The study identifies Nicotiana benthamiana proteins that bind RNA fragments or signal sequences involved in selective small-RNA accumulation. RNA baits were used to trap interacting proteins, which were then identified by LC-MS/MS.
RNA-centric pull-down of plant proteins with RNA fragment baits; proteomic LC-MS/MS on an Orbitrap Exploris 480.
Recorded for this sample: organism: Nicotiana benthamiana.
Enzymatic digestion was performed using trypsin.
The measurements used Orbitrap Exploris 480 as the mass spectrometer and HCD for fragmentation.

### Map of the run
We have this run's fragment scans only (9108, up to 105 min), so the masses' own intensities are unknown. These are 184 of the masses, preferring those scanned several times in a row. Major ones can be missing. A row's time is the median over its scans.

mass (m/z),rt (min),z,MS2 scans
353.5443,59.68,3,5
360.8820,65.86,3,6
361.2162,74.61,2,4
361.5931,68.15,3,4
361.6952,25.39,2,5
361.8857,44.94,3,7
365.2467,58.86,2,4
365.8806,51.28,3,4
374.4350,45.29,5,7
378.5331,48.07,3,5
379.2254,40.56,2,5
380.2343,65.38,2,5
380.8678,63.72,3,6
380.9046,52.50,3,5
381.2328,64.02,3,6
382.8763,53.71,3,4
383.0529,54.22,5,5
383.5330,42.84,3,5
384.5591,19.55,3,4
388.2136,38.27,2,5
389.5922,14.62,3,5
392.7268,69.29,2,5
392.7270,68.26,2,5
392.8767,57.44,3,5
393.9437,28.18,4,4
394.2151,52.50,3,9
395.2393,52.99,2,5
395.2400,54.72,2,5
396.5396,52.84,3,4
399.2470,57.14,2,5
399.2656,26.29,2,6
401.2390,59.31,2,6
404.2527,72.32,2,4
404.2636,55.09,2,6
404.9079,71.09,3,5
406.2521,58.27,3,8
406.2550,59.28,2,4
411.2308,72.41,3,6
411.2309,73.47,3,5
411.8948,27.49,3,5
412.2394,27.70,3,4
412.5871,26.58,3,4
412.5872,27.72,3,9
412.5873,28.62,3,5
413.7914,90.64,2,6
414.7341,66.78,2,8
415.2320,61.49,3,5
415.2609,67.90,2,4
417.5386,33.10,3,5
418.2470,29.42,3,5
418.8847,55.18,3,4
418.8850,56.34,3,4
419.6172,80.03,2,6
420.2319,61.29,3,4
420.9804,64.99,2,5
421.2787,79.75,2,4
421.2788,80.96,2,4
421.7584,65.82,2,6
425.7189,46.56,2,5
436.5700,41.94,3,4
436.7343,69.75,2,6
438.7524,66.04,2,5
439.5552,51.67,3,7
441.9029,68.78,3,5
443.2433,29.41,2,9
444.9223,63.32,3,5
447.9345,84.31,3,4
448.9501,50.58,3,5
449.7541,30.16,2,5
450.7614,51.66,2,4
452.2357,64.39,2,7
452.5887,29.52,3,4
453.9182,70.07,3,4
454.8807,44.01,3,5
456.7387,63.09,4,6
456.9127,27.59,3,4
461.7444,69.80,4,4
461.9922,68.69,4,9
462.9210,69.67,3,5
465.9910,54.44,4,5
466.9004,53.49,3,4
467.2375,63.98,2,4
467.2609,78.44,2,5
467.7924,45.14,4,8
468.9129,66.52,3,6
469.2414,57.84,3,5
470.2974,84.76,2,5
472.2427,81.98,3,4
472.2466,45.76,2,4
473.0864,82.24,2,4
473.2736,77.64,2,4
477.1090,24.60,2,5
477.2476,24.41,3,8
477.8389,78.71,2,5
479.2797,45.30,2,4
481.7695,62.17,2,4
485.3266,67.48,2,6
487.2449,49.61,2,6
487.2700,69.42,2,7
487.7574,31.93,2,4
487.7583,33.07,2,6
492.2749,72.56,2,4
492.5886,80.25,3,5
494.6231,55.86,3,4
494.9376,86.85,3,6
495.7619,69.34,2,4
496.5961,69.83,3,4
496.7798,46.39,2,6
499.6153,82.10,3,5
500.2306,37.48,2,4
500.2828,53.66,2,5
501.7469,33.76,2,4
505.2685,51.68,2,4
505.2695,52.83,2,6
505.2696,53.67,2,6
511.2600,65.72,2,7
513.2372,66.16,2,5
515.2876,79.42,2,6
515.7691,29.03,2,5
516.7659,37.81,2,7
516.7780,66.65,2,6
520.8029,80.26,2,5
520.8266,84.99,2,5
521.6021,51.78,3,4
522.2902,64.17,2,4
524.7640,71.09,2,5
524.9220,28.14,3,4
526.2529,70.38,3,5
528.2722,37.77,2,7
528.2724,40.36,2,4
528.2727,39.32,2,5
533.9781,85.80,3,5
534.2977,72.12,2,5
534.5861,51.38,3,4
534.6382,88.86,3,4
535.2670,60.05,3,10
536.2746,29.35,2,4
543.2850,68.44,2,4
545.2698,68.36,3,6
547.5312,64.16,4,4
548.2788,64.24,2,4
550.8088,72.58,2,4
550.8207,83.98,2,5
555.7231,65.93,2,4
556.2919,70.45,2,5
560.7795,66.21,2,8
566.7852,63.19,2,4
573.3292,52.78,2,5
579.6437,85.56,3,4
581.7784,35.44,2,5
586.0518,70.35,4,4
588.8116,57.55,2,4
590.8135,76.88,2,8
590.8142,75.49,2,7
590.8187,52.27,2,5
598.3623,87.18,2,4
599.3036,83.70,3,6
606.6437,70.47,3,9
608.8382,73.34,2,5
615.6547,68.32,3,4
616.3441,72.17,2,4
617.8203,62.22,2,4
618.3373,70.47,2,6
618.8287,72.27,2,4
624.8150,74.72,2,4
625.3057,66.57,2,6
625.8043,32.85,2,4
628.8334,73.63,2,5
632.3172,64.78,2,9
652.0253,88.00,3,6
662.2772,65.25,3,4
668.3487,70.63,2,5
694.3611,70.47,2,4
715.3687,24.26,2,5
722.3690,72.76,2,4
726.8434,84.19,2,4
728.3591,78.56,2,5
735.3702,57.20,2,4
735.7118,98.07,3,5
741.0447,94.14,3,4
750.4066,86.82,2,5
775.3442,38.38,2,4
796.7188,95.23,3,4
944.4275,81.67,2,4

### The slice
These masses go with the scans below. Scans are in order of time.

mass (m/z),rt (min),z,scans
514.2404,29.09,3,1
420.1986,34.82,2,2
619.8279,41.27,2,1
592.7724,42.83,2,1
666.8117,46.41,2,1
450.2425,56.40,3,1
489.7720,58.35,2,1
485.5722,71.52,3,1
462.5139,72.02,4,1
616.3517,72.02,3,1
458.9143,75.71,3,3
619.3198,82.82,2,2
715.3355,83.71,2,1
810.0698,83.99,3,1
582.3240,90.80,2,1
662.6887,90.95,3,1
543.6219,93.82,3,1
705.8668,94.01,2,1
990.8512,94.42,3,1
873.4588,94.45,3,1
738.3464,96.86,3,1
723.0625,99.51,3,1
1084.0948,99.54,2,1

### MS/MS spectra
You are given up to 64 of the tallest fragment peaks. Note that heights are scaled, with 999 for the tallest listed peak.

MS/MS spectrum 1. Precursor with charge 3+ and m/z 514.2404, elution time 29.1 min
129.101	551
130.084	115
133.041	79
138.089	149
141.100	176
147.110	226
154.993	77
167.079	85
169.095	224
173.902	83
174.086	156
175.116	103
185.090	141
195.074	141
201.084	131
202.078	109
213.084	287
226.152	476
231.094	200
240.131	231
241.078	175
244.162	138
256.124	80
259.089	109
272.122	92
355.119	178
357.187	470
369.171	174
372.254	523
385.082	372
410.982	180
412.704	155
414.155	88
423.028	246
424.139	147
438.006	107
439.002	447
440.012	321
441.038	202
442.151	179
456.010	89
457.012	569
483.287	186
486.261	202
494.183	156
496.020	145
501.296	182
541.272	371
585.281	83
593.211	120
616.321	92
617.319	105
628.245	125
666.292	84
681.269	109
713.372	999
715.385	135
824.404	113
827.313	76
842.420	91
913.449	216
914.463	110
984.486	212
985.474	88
Putative peptide: EENSPAAEPDEPKK
Assignment confidence: 0.99
Fragment assignments:
ion	m/z
y1	147.11
y3	372.25
y4	501.30
y5	616.32
y6	713.37
y6^2	357.19
y7	842.42
y8	913.45
y9	984.49
y10^2	541.27
b2	259.09
b6	628.25
y1-18	129.10
y1-17	130.08
y4-18	483.29
y7-18	824.40
y7-18^2	412.70
b2-18	241.08
b3-18	355.12
b4-18	442.15
b7-18	681.27
a2	231.09
internal PAA	240.13
internal SPA	256.12
internal AAE	272.12
internal PAAE	369.17

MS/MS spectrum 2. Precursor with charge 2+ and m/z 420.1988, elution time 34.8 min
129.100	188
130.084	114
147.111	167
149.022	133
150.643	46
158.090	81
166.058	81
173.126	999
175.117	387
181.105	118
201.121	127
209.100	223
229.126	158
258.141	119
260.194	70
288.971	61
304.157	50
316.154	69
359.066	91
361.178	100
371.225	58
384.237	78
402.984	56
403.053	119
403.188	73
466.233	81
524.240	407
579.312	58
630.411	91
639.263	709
Putative peptide: SLDYGER
Assignment confidence: 0.98
Fragment assignments:
ion	m/z
y1	175.12
y2	304.16
y3	361.18
y4	524.24
y5	639.26
b2	201.12
y1-17	158.09
a2	173.13

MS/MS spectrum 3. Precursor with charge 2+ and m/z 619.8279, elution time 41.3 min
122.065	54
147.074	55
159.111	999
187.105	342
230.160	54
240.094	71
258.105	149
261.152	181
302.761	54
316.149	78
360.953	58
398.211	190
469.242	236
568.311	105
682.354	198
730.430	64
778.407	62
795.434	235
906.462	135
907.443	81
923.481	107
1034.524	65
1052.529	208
Putative peptide: SVEQLNVAHNK
Assignment confidence: 0.99
Fragment assignments:
ion	m/z
y2	261.15
y3	398.21
y4	469.24
y5	568.31
y6	682.35
y7	795.43
y8	923.48
y9	1052.53
b2	187.11
b3	316.15
y7-17	778.41
y8-17	906.46
y9-18	1034.52
a2	159.11
internal EQ-18	240.09
internal EQ	258.11

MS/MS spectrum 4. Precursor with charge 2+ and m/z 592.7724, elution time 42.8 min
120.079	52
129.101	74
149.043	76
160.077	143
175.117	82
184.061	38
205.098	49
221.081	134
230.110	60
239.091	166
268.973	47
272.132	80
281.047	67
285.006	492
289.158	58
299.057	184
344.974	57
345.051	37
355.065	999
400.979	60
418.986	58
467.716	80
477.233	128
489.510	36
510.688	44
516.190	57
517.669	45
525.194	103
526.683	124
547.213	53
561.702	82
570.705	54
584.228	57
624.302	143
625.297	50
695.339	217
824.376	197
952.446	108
Putative peptide: MTQEAFSNTR
Assignment confidence: 0.98
Fragment assignments:
ion	m/z
y1	175.12
y4	477.23
y5	624.30
y6	695.34
y7	824.38
y8	952.45
y8-18^2	467.72
a2	205.10
Imm-F	120.08

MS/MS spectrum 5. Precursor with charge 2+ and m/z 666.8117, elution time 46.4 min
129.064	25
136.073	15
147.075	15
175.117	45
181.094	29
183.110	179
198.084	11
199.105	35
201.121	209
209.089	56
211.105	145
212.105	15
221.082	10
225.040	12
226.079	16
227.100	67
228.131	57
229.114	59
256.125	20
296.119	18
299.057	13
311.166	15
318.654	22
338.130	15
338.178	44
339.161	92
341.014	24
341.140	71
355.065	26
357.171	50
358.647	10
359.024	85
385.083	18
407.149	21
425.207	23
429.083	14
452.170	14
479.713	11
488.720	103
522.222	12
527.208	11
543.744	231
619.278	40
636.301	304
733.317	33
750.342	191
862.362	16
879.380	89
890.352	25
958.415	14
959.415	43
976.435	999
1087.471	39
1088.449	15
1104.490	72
Putative peptide: EVQPENPNSYR
Assignment confidence: 0.99
Fragment assignments:
ion	m/z
y1	175.12
y2	338.18
y3	425.21
y5	636.30
y5^2	318.65
y6	750.34
y7	879.38
y8	976.44
y8^2	488.72
y9	1104.49
b2	229.11
b3	357.17
y4-17	522.22
y5-17	619.28
y6-17	733.32
y7-17	862.36
y8-18	958.42
y8-17	959.42
y8-18^2	479.71
y9-17	1087.47
y9-18^2	543.74
b2-18	211.11
b3-18	339.16
a2	201.12
internal PE-28	199.11
internal PE-18	209.09
internal PE	227.10
internal VQ	228.13
internal PEN	341.14
Imm-Y	136.07

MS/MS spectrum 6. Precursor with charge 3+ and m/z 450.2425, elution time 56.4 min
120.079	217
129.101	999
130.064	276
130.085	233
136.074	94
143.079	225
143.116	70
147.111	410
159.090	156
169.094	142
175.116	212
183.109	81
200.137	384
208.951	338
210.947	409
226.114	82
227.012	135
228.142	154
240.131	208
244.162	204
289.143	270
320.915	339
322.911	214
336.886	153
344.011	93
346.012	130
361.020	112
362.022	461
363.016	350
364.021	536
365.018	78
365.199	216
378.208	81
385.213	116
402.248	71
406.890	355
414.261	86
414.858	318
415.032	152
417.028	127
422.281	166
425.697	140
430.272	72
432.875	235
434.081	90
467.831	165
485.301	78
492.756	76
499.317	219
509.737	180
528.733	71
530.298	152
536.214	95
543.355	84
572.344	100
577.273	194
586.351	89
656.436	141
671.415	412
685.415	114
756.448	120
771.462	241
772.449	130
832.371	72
Putative peptide: ARHPDWSPAAIK
Assignment confidence: 0.99
Fragment assignments:
ion	m/z
y1	147.11
y5	499.32
y6	586.35
y9^2	492.76
b2	228.14
b3	365.20
b3^2	183.11
b5	577.27
b5^2	289.14
b7^2	425.70
b9^2	509.74
y1-18	129.10
y1-17	130.09
y7-17^2	378.21
b7-18	832.37
internal PAA	240.13
Imm-W	159.09

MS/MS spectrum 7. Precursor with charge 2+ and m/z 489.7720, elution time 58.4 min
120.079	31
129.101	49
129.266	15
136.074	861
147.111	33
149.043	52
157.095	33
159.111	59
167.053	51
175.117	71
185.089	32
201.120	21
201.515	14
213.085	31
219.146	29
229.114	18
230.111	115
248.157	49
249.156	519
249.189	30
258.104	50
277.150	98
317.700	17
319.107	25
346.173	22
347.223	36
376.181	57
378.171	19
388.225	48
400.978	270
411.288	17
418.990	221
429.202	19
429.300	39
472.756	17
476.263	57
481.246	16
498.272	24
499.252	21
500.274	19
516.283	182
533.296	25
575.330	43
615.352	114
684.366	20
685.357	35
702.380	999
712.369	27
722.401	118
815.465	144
Putative peptide: YLSVQNVR
Assignment confidence: 0.95
Fragment assignments:
ion	m/z
y1	175.12
y3	388.23
y4	516.28
y5	615.35
y6	702.38
y7	815.47
b2	277.15
y4-18	498.27
y4-17	499.25
y6-18	684.37
y6-17	685.36
b3-18	346.17
a2	249.16
internal LS	201.12
internal SVQN	429.20
Imm-Y	136.07

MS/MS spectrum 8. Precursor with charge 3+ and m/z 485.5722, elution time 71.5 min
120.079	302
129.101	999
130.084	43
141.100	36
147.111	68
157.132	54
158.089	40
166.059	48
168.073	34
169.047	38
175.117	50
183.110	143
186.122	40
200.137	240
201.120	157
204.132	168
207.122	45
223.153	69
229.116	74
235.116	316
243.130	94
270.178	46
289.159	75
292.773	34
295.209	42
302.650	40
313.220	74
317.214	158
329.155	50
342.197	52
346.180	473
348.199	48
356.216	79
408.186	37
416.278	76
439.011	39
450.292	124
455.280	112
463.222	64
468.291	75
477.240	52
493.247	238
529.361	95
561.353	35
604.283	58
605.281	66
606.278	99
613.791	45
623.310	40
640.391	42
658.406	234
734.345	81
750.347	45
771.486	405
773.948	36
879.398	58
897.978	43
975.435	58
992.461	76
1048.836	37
Putative peptide: LDPHIEEQFGGGR
Assignment confidence: 0.75
Competing matches: LDPHLEEQFGGGR - 0.20
I/L variants: identical fragment masses.
Fragment assignments (top candidate):
ion	m/z
y1	175.12
y3	289.16
y4	346.18
y5	493.25
y7	750.35
y9	992.46
y11^2	613.79
b2	229.12
b4	463.22
y1-17	158.09
y4-17	329.16
y6-17	604.28
y9-17	975.44
y11-17^2	605.28
a2	201.12
internal PHI	348.20
internal PHIE	477.24
internal PHIEE	606.28
Imm-F	120.08

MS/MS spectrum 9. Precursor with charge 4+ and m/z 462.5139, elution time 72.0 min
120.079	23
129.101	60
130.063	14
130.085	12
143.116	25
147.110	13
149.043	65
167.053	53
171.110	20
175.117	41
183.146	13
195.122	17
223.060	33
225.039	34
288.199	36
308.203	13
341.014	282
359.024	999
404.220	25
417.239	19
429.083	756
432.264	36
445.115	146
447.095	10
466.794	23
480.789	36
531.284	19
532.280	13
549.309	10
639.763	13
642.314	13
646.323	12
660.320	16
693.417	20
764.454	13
Putative peptide: VAKPKPEIPINENEIR
Assignment confidence: 0.90
Fragment assignments:
ion	m/z
y1	175.12
y2	288.20
y3	417.24
y4	531.28
y5	660.32
b2	171.11
b8^2	432.26
b9^2	480.79
y5-18	642.31
a2	143.12

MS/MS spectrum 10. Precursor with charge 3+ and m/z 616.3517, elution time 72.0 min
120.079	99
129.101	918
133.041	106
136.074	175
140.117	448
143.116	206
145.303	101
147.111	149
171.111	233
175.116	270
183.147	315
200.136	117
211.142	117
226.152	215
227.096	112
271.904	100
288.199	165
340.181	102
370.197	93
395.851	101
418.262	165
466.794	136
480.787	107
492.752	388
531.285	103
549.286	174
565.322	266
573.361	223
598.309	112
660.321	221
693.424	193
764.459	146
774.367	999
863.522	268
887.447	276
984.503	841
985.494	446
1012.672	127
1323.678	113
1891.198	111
Same neutral mass as scan 9, at another charge and at about the same time. The peaks in common include that scan's b2, b9^2, y1, y2, y4 and y5.
Putative peptide: VAKPKPEIPINENEIR
Assignment confidence: 0.99
Fragment assignments:
ion	m/z
y1	175.12
y2	288.20
y4	531.29
y5	660.32
y6	774.37
y7	887.45
y8	984.50
y8^2	492.75
y9^2	549.29
y11	1323.68
b2	171.11
b8	863.52
b9^2	480.79
a2	143.12
internal IP-28	183.15
internal AK	200.14
internal IP	211.14
internal KP	226.15
internal PEI	340.18

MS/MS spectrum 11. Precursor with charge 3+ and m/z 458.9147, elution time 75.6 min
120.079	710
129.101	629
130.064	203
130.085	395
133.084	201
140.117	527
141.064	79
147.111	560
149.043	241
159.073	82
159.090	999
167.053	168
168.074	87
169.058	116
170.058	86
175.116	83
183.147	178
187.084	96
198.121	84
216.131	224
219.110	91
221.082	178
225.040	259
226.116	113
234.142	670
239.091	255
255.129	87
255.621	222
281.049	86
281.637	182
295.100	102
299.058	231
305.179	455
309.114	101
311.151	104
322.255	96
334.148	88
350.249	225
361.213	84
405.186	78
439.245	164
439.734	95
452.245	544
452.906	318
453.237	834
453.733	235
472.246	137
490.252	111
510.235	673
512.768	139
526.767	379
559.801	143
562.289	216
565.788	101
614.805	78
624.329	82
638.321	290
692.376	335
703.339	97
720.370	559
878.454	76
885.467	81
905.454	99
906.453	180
Putative peptide: QGANRPLWFASK
Assignment confidence: 0.99
Fragment assignments:
ion	m/z
y1	147.11
y2	234.14
y3	305.18
y4	452.25
y5	638.32
y9^2	559.80
b11^2	614.81
y1-18	129.10
y1-17	130.09
y2-18	216.13
y5-17^2	311.15
b2-18	168.07
b2-17	169.06
b5-17	510.24
b5-18^2	255.13
b5-17^2	255.62
b7-17	720.37
b8-18	905.45
b8-17	906.45
b9-18^2	526.77
b10-18^2	562.29
precursor-18^3	452.91
precursor-17^3	453.24
internal AS-18	141.06
internal AS	159.07
internal FA	219.11
internal WFA	405.19
Imm-F	120.08
Imm-W	159.09

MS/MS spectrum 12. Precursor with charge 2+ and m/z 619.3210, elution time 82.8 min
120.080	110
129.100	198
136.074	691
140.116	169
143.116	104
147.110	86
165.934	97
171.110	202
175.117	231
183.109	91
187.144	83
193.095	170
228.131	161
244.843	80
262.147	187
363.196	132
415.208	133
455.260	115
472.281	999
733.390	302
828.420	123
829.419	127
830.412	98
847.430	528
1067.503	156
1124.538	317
Putative peptide: LGGYNNFPLSR
Assignment confidence: 0.99
Fragment assignments:
ion	m/z
y1	175.12
y2	262.15
y4	472.28
y6	733.39
y7	847.43
y9	1067.50
y10	1124.54
b2	171.11
b3	228.13
y4-17	455.26
y7-18	829.42
y7-17	830.41
a2	143.12
Imm-F	120.08
Imm-Y	136.07

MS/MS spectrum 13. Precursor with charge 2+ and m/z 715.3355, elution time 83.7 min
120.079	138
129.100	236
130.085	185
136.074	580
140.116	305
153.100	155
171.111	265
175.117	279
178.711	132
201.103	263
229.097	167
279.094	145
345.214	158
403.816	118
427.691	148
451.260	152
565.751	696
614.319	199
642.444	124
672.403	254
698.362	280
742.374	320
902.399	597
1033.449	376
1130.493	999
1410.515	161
Putative peptide: LGEPMC[Carbamidomethyl]QYYLR
Assignment confidence: 0.99
Fragment assignments:
ion	m/z
y1	175.12
y3	451.26
y4	614.32
y5	742.37
y6	902.40
y7	1033.45
y8	1130.49
y8^2	565.75
b2	171.11
b2-18	153.10
internal PM-28	201.10
internal PM	229.10
Imm-Y	136.07

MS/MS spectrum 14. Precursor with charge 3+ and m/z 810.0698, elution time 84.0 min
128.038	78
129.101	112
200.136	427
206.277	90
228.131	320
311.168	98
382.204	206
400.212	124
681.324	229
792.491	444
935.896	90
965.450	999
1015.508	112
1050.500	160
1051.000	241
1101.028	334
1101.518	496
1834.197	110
Putative peptide: NITAVPVQEDSEGLSEGERELR
Assignment confidence: 0.60
Competing matches: something unlisted - 0.40
Fragment assignments:
ion	m/z
y12^2	681.32
y17^2	965.45
y19^2	1050.50
y20^2	1101.03
b2	228.13
b4	400.21
b3-18	311.17
b4-18	382.20
a2	200.14
y19^2 isotope	1051.00

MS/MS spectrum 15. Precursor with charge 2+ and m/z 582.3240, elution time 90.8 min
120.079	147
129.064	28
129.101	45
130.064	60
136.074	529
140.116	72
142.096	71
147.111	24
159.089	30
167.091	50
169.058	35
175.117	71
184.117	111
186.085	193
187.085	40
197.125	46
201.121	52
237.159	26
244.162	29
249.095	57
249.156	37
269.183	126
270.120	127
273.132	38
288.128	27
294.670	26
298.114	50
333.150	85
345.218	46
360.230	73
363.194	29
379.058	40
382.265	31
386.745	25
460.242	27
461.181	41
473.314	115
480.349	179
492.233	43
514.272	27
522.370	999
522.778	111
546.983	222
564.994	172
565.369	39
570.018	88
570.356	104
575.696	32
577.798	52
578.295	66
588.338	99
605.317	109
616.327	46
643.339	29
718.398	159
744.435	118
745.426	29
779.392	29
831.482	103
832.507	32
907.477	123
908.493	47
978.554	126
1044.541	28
Putative peptide: GQFLLLESTR
Assignment confidence: 0.99
Fragment assignments:
ion	m/z
y1	175.12
y3	363.19
y4	492.23
y5	605.32
y6	718.40
y7	831.48
y8	978.55
b2	186.09
b3	333.15
b2-17	169.06
Imm-F	120.08

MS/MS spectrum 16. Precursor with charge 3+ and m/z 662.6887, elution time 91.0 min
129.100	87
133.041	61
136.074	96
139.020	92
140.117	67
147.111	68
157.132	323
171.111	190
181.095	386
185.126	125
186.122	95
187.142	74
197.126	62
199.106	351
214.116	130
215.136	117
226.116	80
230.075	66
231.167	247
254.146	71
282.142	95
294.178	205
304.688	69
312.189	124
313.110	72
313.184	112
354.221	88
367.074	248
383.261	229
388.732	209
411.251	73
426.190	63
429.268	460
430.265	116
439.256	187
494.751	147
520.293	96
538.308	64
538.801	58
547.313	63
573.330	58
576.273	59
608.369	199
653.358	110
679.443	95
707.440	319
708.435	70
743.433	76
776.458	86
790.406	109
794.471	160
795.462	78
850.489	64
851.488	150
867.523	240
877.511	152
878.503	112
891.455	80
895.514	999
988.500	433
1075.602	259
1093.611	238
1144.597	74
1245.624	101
Putative peptide: ALNDTIITGVPTTIEYHK
Assignment confidence: 0.90
Fragment assignments:
ion	m/z
y1	147.11
y4	576.27
y6	790.41
y7	891.46
y8	988.50
y8^2	494.75
y10	1144.60
y11	1245.62
b2	185.13
y1-18	129.10
b3-17	282.14
a2	157.13
Imm-Y	136.07

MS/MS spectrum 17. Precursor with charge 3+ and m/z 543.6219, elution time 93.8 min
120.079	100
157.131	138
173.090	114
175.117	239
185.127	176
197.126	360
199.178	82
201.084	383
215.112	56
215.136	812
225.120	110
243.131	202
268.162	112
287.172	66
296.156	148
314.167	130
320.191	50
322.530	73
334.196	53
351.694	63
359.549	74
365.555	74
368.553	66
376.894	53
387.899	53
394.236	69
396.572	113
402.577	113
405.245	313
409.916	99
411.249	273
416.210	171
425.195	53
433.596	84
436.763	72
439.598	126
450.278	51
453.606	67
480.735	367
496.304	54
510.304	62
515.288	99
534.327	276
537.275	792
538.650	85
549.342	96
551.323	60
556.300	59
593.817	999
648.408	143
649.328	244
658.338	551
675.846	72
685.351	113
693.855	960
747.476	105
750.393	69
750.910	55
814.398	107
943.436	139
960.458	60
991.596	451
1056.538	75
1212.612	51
Putative peptide: ELAELLEEELRER
Assignment confidence: 0.99
Fragment assignments:
ion	m/z
y1	175.12
y4^2	287.17
y5^2	351.69
y6^2	416.21
y7	960.46
y7^2	480.74
y8^2	537.28
y9^2	593.82
y10^2	658.34
y11^2	693.86
y12^2	750.39
b2	243.13
b3	314.17
y5-17	685.35
y6-17	814.40
y7-17	943.44
y10-18^2	649.33
b2-18	225.12
b3-18	296.16
b4-18	425.20
a2	215.14
internal LA-28	157.13
internal AE-28	173.09
internal LA	185.13
internal AE	201.08

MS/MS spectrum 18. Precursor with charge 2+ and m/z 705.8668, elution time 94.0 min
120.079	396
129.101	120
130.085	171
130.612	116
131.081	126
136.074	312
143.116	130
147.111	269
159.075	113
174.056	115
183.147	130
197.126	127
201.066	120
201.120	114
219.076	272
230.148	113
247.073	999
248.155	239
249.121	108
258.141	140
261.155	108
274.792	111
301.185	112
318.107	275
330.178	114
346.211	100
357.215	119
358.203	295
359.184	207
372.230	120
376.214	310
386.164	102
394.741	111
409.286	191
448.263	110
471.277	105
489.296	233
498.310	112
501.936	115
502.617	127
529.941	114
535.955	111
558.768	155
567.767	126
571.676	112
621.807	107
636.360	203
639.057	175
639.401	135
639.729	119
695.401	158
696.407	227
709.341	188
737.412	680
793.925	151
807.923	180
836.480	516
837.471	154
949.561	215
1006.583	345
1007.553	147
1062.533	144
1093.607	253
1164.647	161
Putative peptide: MDASGLVTFLQTK
Assignment confidence: 0.99
Fragment assignments:
ion	m/z
y1	147.11
y2	248.16
y3	376.21
y4	489.30
y5	636.36
y6	737.41
y7	836.48
y8	949.56
y9	1006.58
y10	1093.61
y11	1164.65
b2	247.07
b3	318.11
y1-18	129.10
y1-17	130.09
y2-18	230.15
y3-18	358.20
y3-17	359.18
y4-18	471.28
a2	219.08
internal AS-28	131.08
internal AS	159.08
internal VT	201.12
internal TF	249.12
internal SGL	258.14
internal FL	261.16
Imm-F	120.08

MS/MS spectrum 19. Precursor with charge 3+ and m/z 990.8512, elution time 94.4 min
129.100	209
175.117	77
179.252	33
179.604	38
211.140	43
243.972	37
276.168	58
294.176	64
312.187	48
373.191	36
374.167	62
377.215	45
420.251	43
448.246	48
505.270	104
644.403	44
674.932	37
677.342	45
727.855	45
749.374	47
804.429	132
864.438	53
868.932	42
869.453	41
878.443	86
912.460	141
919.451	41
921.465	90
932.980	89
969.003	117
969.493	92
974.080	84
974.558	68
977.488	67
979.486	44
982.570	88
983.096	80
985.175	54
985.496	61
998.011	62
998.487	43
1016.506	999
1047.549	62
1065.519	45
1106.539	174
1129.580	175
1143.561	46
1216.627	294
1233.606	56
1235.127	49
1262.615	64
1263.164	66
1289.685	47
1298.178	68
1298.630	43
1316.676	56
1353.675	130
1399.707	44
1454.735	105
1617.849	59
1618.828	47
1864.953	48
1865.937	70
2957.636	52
Putative peptide: KFTAGPFEVEPITVTHSIPDC[Carbamidomethyl]SGIVLR
Assignment confidence: 0.99
Fragment assignments:
ion	m/z
y1	175.12
y6	644.40
y7	804.43
y8	919.45
y9	1016.51
y10	1129.58
y11	1216.63
y12	1353.68
y12^2	677.34
y13	1454.74
y17	1864.95
y17^2	932.98
b2	276.17
b3	377.22
b4	448.25
b5	505.27
b9	977.49
b10	1106.54
b12	1316.68
b15	1617.85
b17^2	921.47
y9-18	998.49
b13-18	1399.71
b17-18^2	912.46
b18-18^2	969.00
b18-17^2	969.49
precursor-17^3	985.18
internal PI	211.14
internal PIT-18	294.18
internal PIT	312.19
internal PFE	374.17

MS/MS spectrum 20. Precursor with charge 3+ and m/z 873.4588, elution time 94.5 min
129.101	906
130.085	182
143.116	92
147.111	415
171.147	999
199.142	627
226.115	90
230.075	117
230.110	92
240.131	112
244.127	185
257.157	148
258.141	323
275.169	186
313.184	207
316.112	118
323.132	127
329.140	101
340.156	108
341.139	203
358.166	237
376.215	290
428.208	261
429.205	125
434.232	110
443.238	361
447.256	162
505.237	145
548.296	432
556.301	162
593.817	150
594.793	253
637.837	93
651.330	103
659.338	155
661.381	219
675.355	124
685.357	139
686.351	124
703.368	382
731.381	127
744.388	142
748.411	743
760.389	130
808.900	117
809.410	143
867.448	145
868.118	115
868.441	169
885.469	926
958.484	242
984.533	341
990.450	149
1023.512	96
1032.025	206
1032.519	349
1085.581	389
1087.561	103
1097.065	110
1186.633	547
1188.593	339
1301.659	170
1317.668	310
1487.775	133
Putative peptide: VINDKFGIVEGLM[Oxidation]TTVHSITATQK
Assignment confidence: 0.90
Fragment assignments:
ion	m/z
y1	147.11
y2	275.17
y3	376.22
y4	447.26
y5	548.30
y6	661.38
y7	748.41
y8	885.47
y8^2	443.24
y9	984.53
y10	1085.58
y11	1186.63
y11^2	593.82
b16^2	867.45
y1-18	129.10
y1-17	130.09
y2-18	257.16
y2-17	258.14
y7-17	731.38
y8-17	868.44
y8-18^2	434.23
b15-17^2	809.41
internal ND	230.08
internal TQ	230.11
internal DK	244.13
internal NDK	358.17
internal NDKF	505.24

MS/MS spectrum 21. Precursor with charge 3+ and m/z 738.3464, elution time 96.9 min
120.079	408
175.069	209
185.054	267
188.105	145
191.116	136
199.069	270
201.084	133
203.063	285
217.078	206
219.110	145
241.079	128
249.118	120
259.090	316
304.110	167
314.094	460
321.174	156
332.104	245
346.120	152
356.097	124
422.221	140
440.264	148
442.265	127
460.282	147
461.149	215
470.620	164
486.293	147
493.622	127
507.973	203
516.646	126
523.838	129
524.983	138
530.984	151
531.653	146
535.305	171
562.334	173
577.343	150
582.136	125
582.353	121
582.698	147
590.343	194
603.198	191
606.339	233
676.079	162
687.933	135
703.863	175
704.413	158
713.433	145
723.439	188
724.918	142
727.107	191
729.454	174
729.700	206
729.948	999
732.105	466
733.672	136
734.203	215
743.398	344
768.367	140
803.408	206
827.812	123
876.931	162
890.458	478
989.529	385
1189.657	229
Putative peptide: DSEEFAESESLVFHALTSSK
Assignment confidence: 0.99
Fragment assignments:
ion	m/z
y3	321.17
y4	422.22
y5	535.31
y6	606.34
y7	743.40
y8	890.46
y9	989.53
y11	1189.66
y15^2	803.41
y16^2	876.93
b2	203.06
b3	332.10
b4	461.15
b2-18	185.05
b3-18	314.09
a2	175.07
a3	304.11
internal SEE	346.12
Imm-F	120.08

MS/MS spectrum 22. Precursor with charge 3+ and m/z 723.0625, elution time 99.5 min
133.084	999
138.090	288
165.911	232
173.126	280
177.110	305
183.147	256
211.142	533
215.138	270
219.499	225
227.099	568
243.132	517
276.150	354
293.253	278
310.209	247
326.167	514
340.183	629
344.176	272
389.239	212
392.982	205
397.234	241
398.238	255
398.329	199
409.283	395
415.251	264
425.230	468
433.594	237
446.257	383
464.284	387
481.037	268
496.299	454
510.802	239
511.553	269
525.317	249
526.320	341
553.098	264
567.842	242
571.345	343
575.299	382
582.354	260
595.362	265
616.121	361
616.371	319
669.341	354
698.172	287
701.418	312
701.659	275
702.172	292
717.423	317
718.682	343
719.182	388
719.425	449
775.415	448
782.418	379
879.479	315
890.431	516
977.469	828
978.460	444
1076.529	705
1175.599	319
Putative peptide: IETVPELPLVVSDSIEGIEK
Assignment confidence: 0.99
Fragment assignments:
ion	m/z
y2	276.15
y3	389.24
y4	446.26
y5	575.30
y7	775.42
y8	890.43
y9	977.47
y10	1076.53
y11	1175.60
b2	243.13
b3	344.18
b6	669.34
b7	782.42
b8	879.48
b3-18	326.17
b4-18	425.23
a2	215.14
internal PLV	310.21
internal PEL	340.18

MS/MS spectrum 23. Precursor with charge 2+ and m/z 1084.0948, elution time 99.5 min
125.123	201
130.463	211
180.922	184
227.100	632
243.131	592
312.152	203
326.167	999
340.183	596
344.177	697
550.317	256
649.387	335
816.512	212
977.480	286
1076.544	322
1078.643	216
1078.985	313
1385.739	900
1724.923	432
Same neutral mass as scan 22, in a different charge state and at about the same time. Recurring here: that scan's b2, b3, y9 and y10.
Putative peptide: IETVPELPLVVSDSIEGIEK
Assignment confidence: 0.90
Fragment assignments:
ion	m/z
y9	977.48
y10	1076.54
y13	1385.74
y16	1724.92
b2	243.13
b3	344.18
b3-18	326.17
internal PE	227.10
internal PEL	340.18
internal PELPL	550.32
internal PELPLV	649.39

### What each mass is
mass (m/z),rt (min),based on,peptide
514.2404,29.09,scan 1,EENSPAAEPDEPKK
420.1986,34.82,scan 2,SLDYGER
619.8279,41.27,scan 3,SVEQLNVAHNK
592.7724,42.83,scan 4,MTQEAFSNTR
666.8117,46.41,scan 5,EVQPENPNSYR
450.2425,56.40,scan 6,ARHPDWSPAAIK
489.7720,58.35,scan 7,YLSVQNVR
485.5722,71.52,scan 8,LDPHIEEQFGGGR (I or L uncertain)
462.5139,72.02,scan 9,VAKPKPEIPINENEIR
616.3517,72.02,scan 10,VAKPKPEIPINENEIR
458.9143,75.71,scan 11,QGANRPLWFASK
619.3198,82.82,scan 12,LGGYNNFPLSR
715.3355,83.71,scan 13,LGEPMC[Carbamidomethyl]QYYLR
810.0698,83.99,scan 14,NITAVPVQEDSEGLSEGERELR (uncertain)
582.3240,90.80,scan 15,GQFLLLESTR
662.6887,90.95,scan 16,ALNDTIITGVPTTIEYHK
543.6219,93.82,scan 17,ELAELLEEELRER
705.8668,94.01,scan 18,MDASGLVTFLQTK
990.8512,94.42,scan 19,KFTAGPFEVEPITVTHSIPDC[Carbamidomethyl]SGIVLR
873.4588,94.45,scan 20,VINDKFGIVEGLM[Oxidation]TTVHSITATQK
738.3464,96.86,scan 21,DSEEFAESESLVFHALTSSK
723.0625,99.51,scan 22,IETVPELPLVVSDSIEGIEK
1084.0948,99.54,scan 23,IETVPELPLVVSDSIEGIEK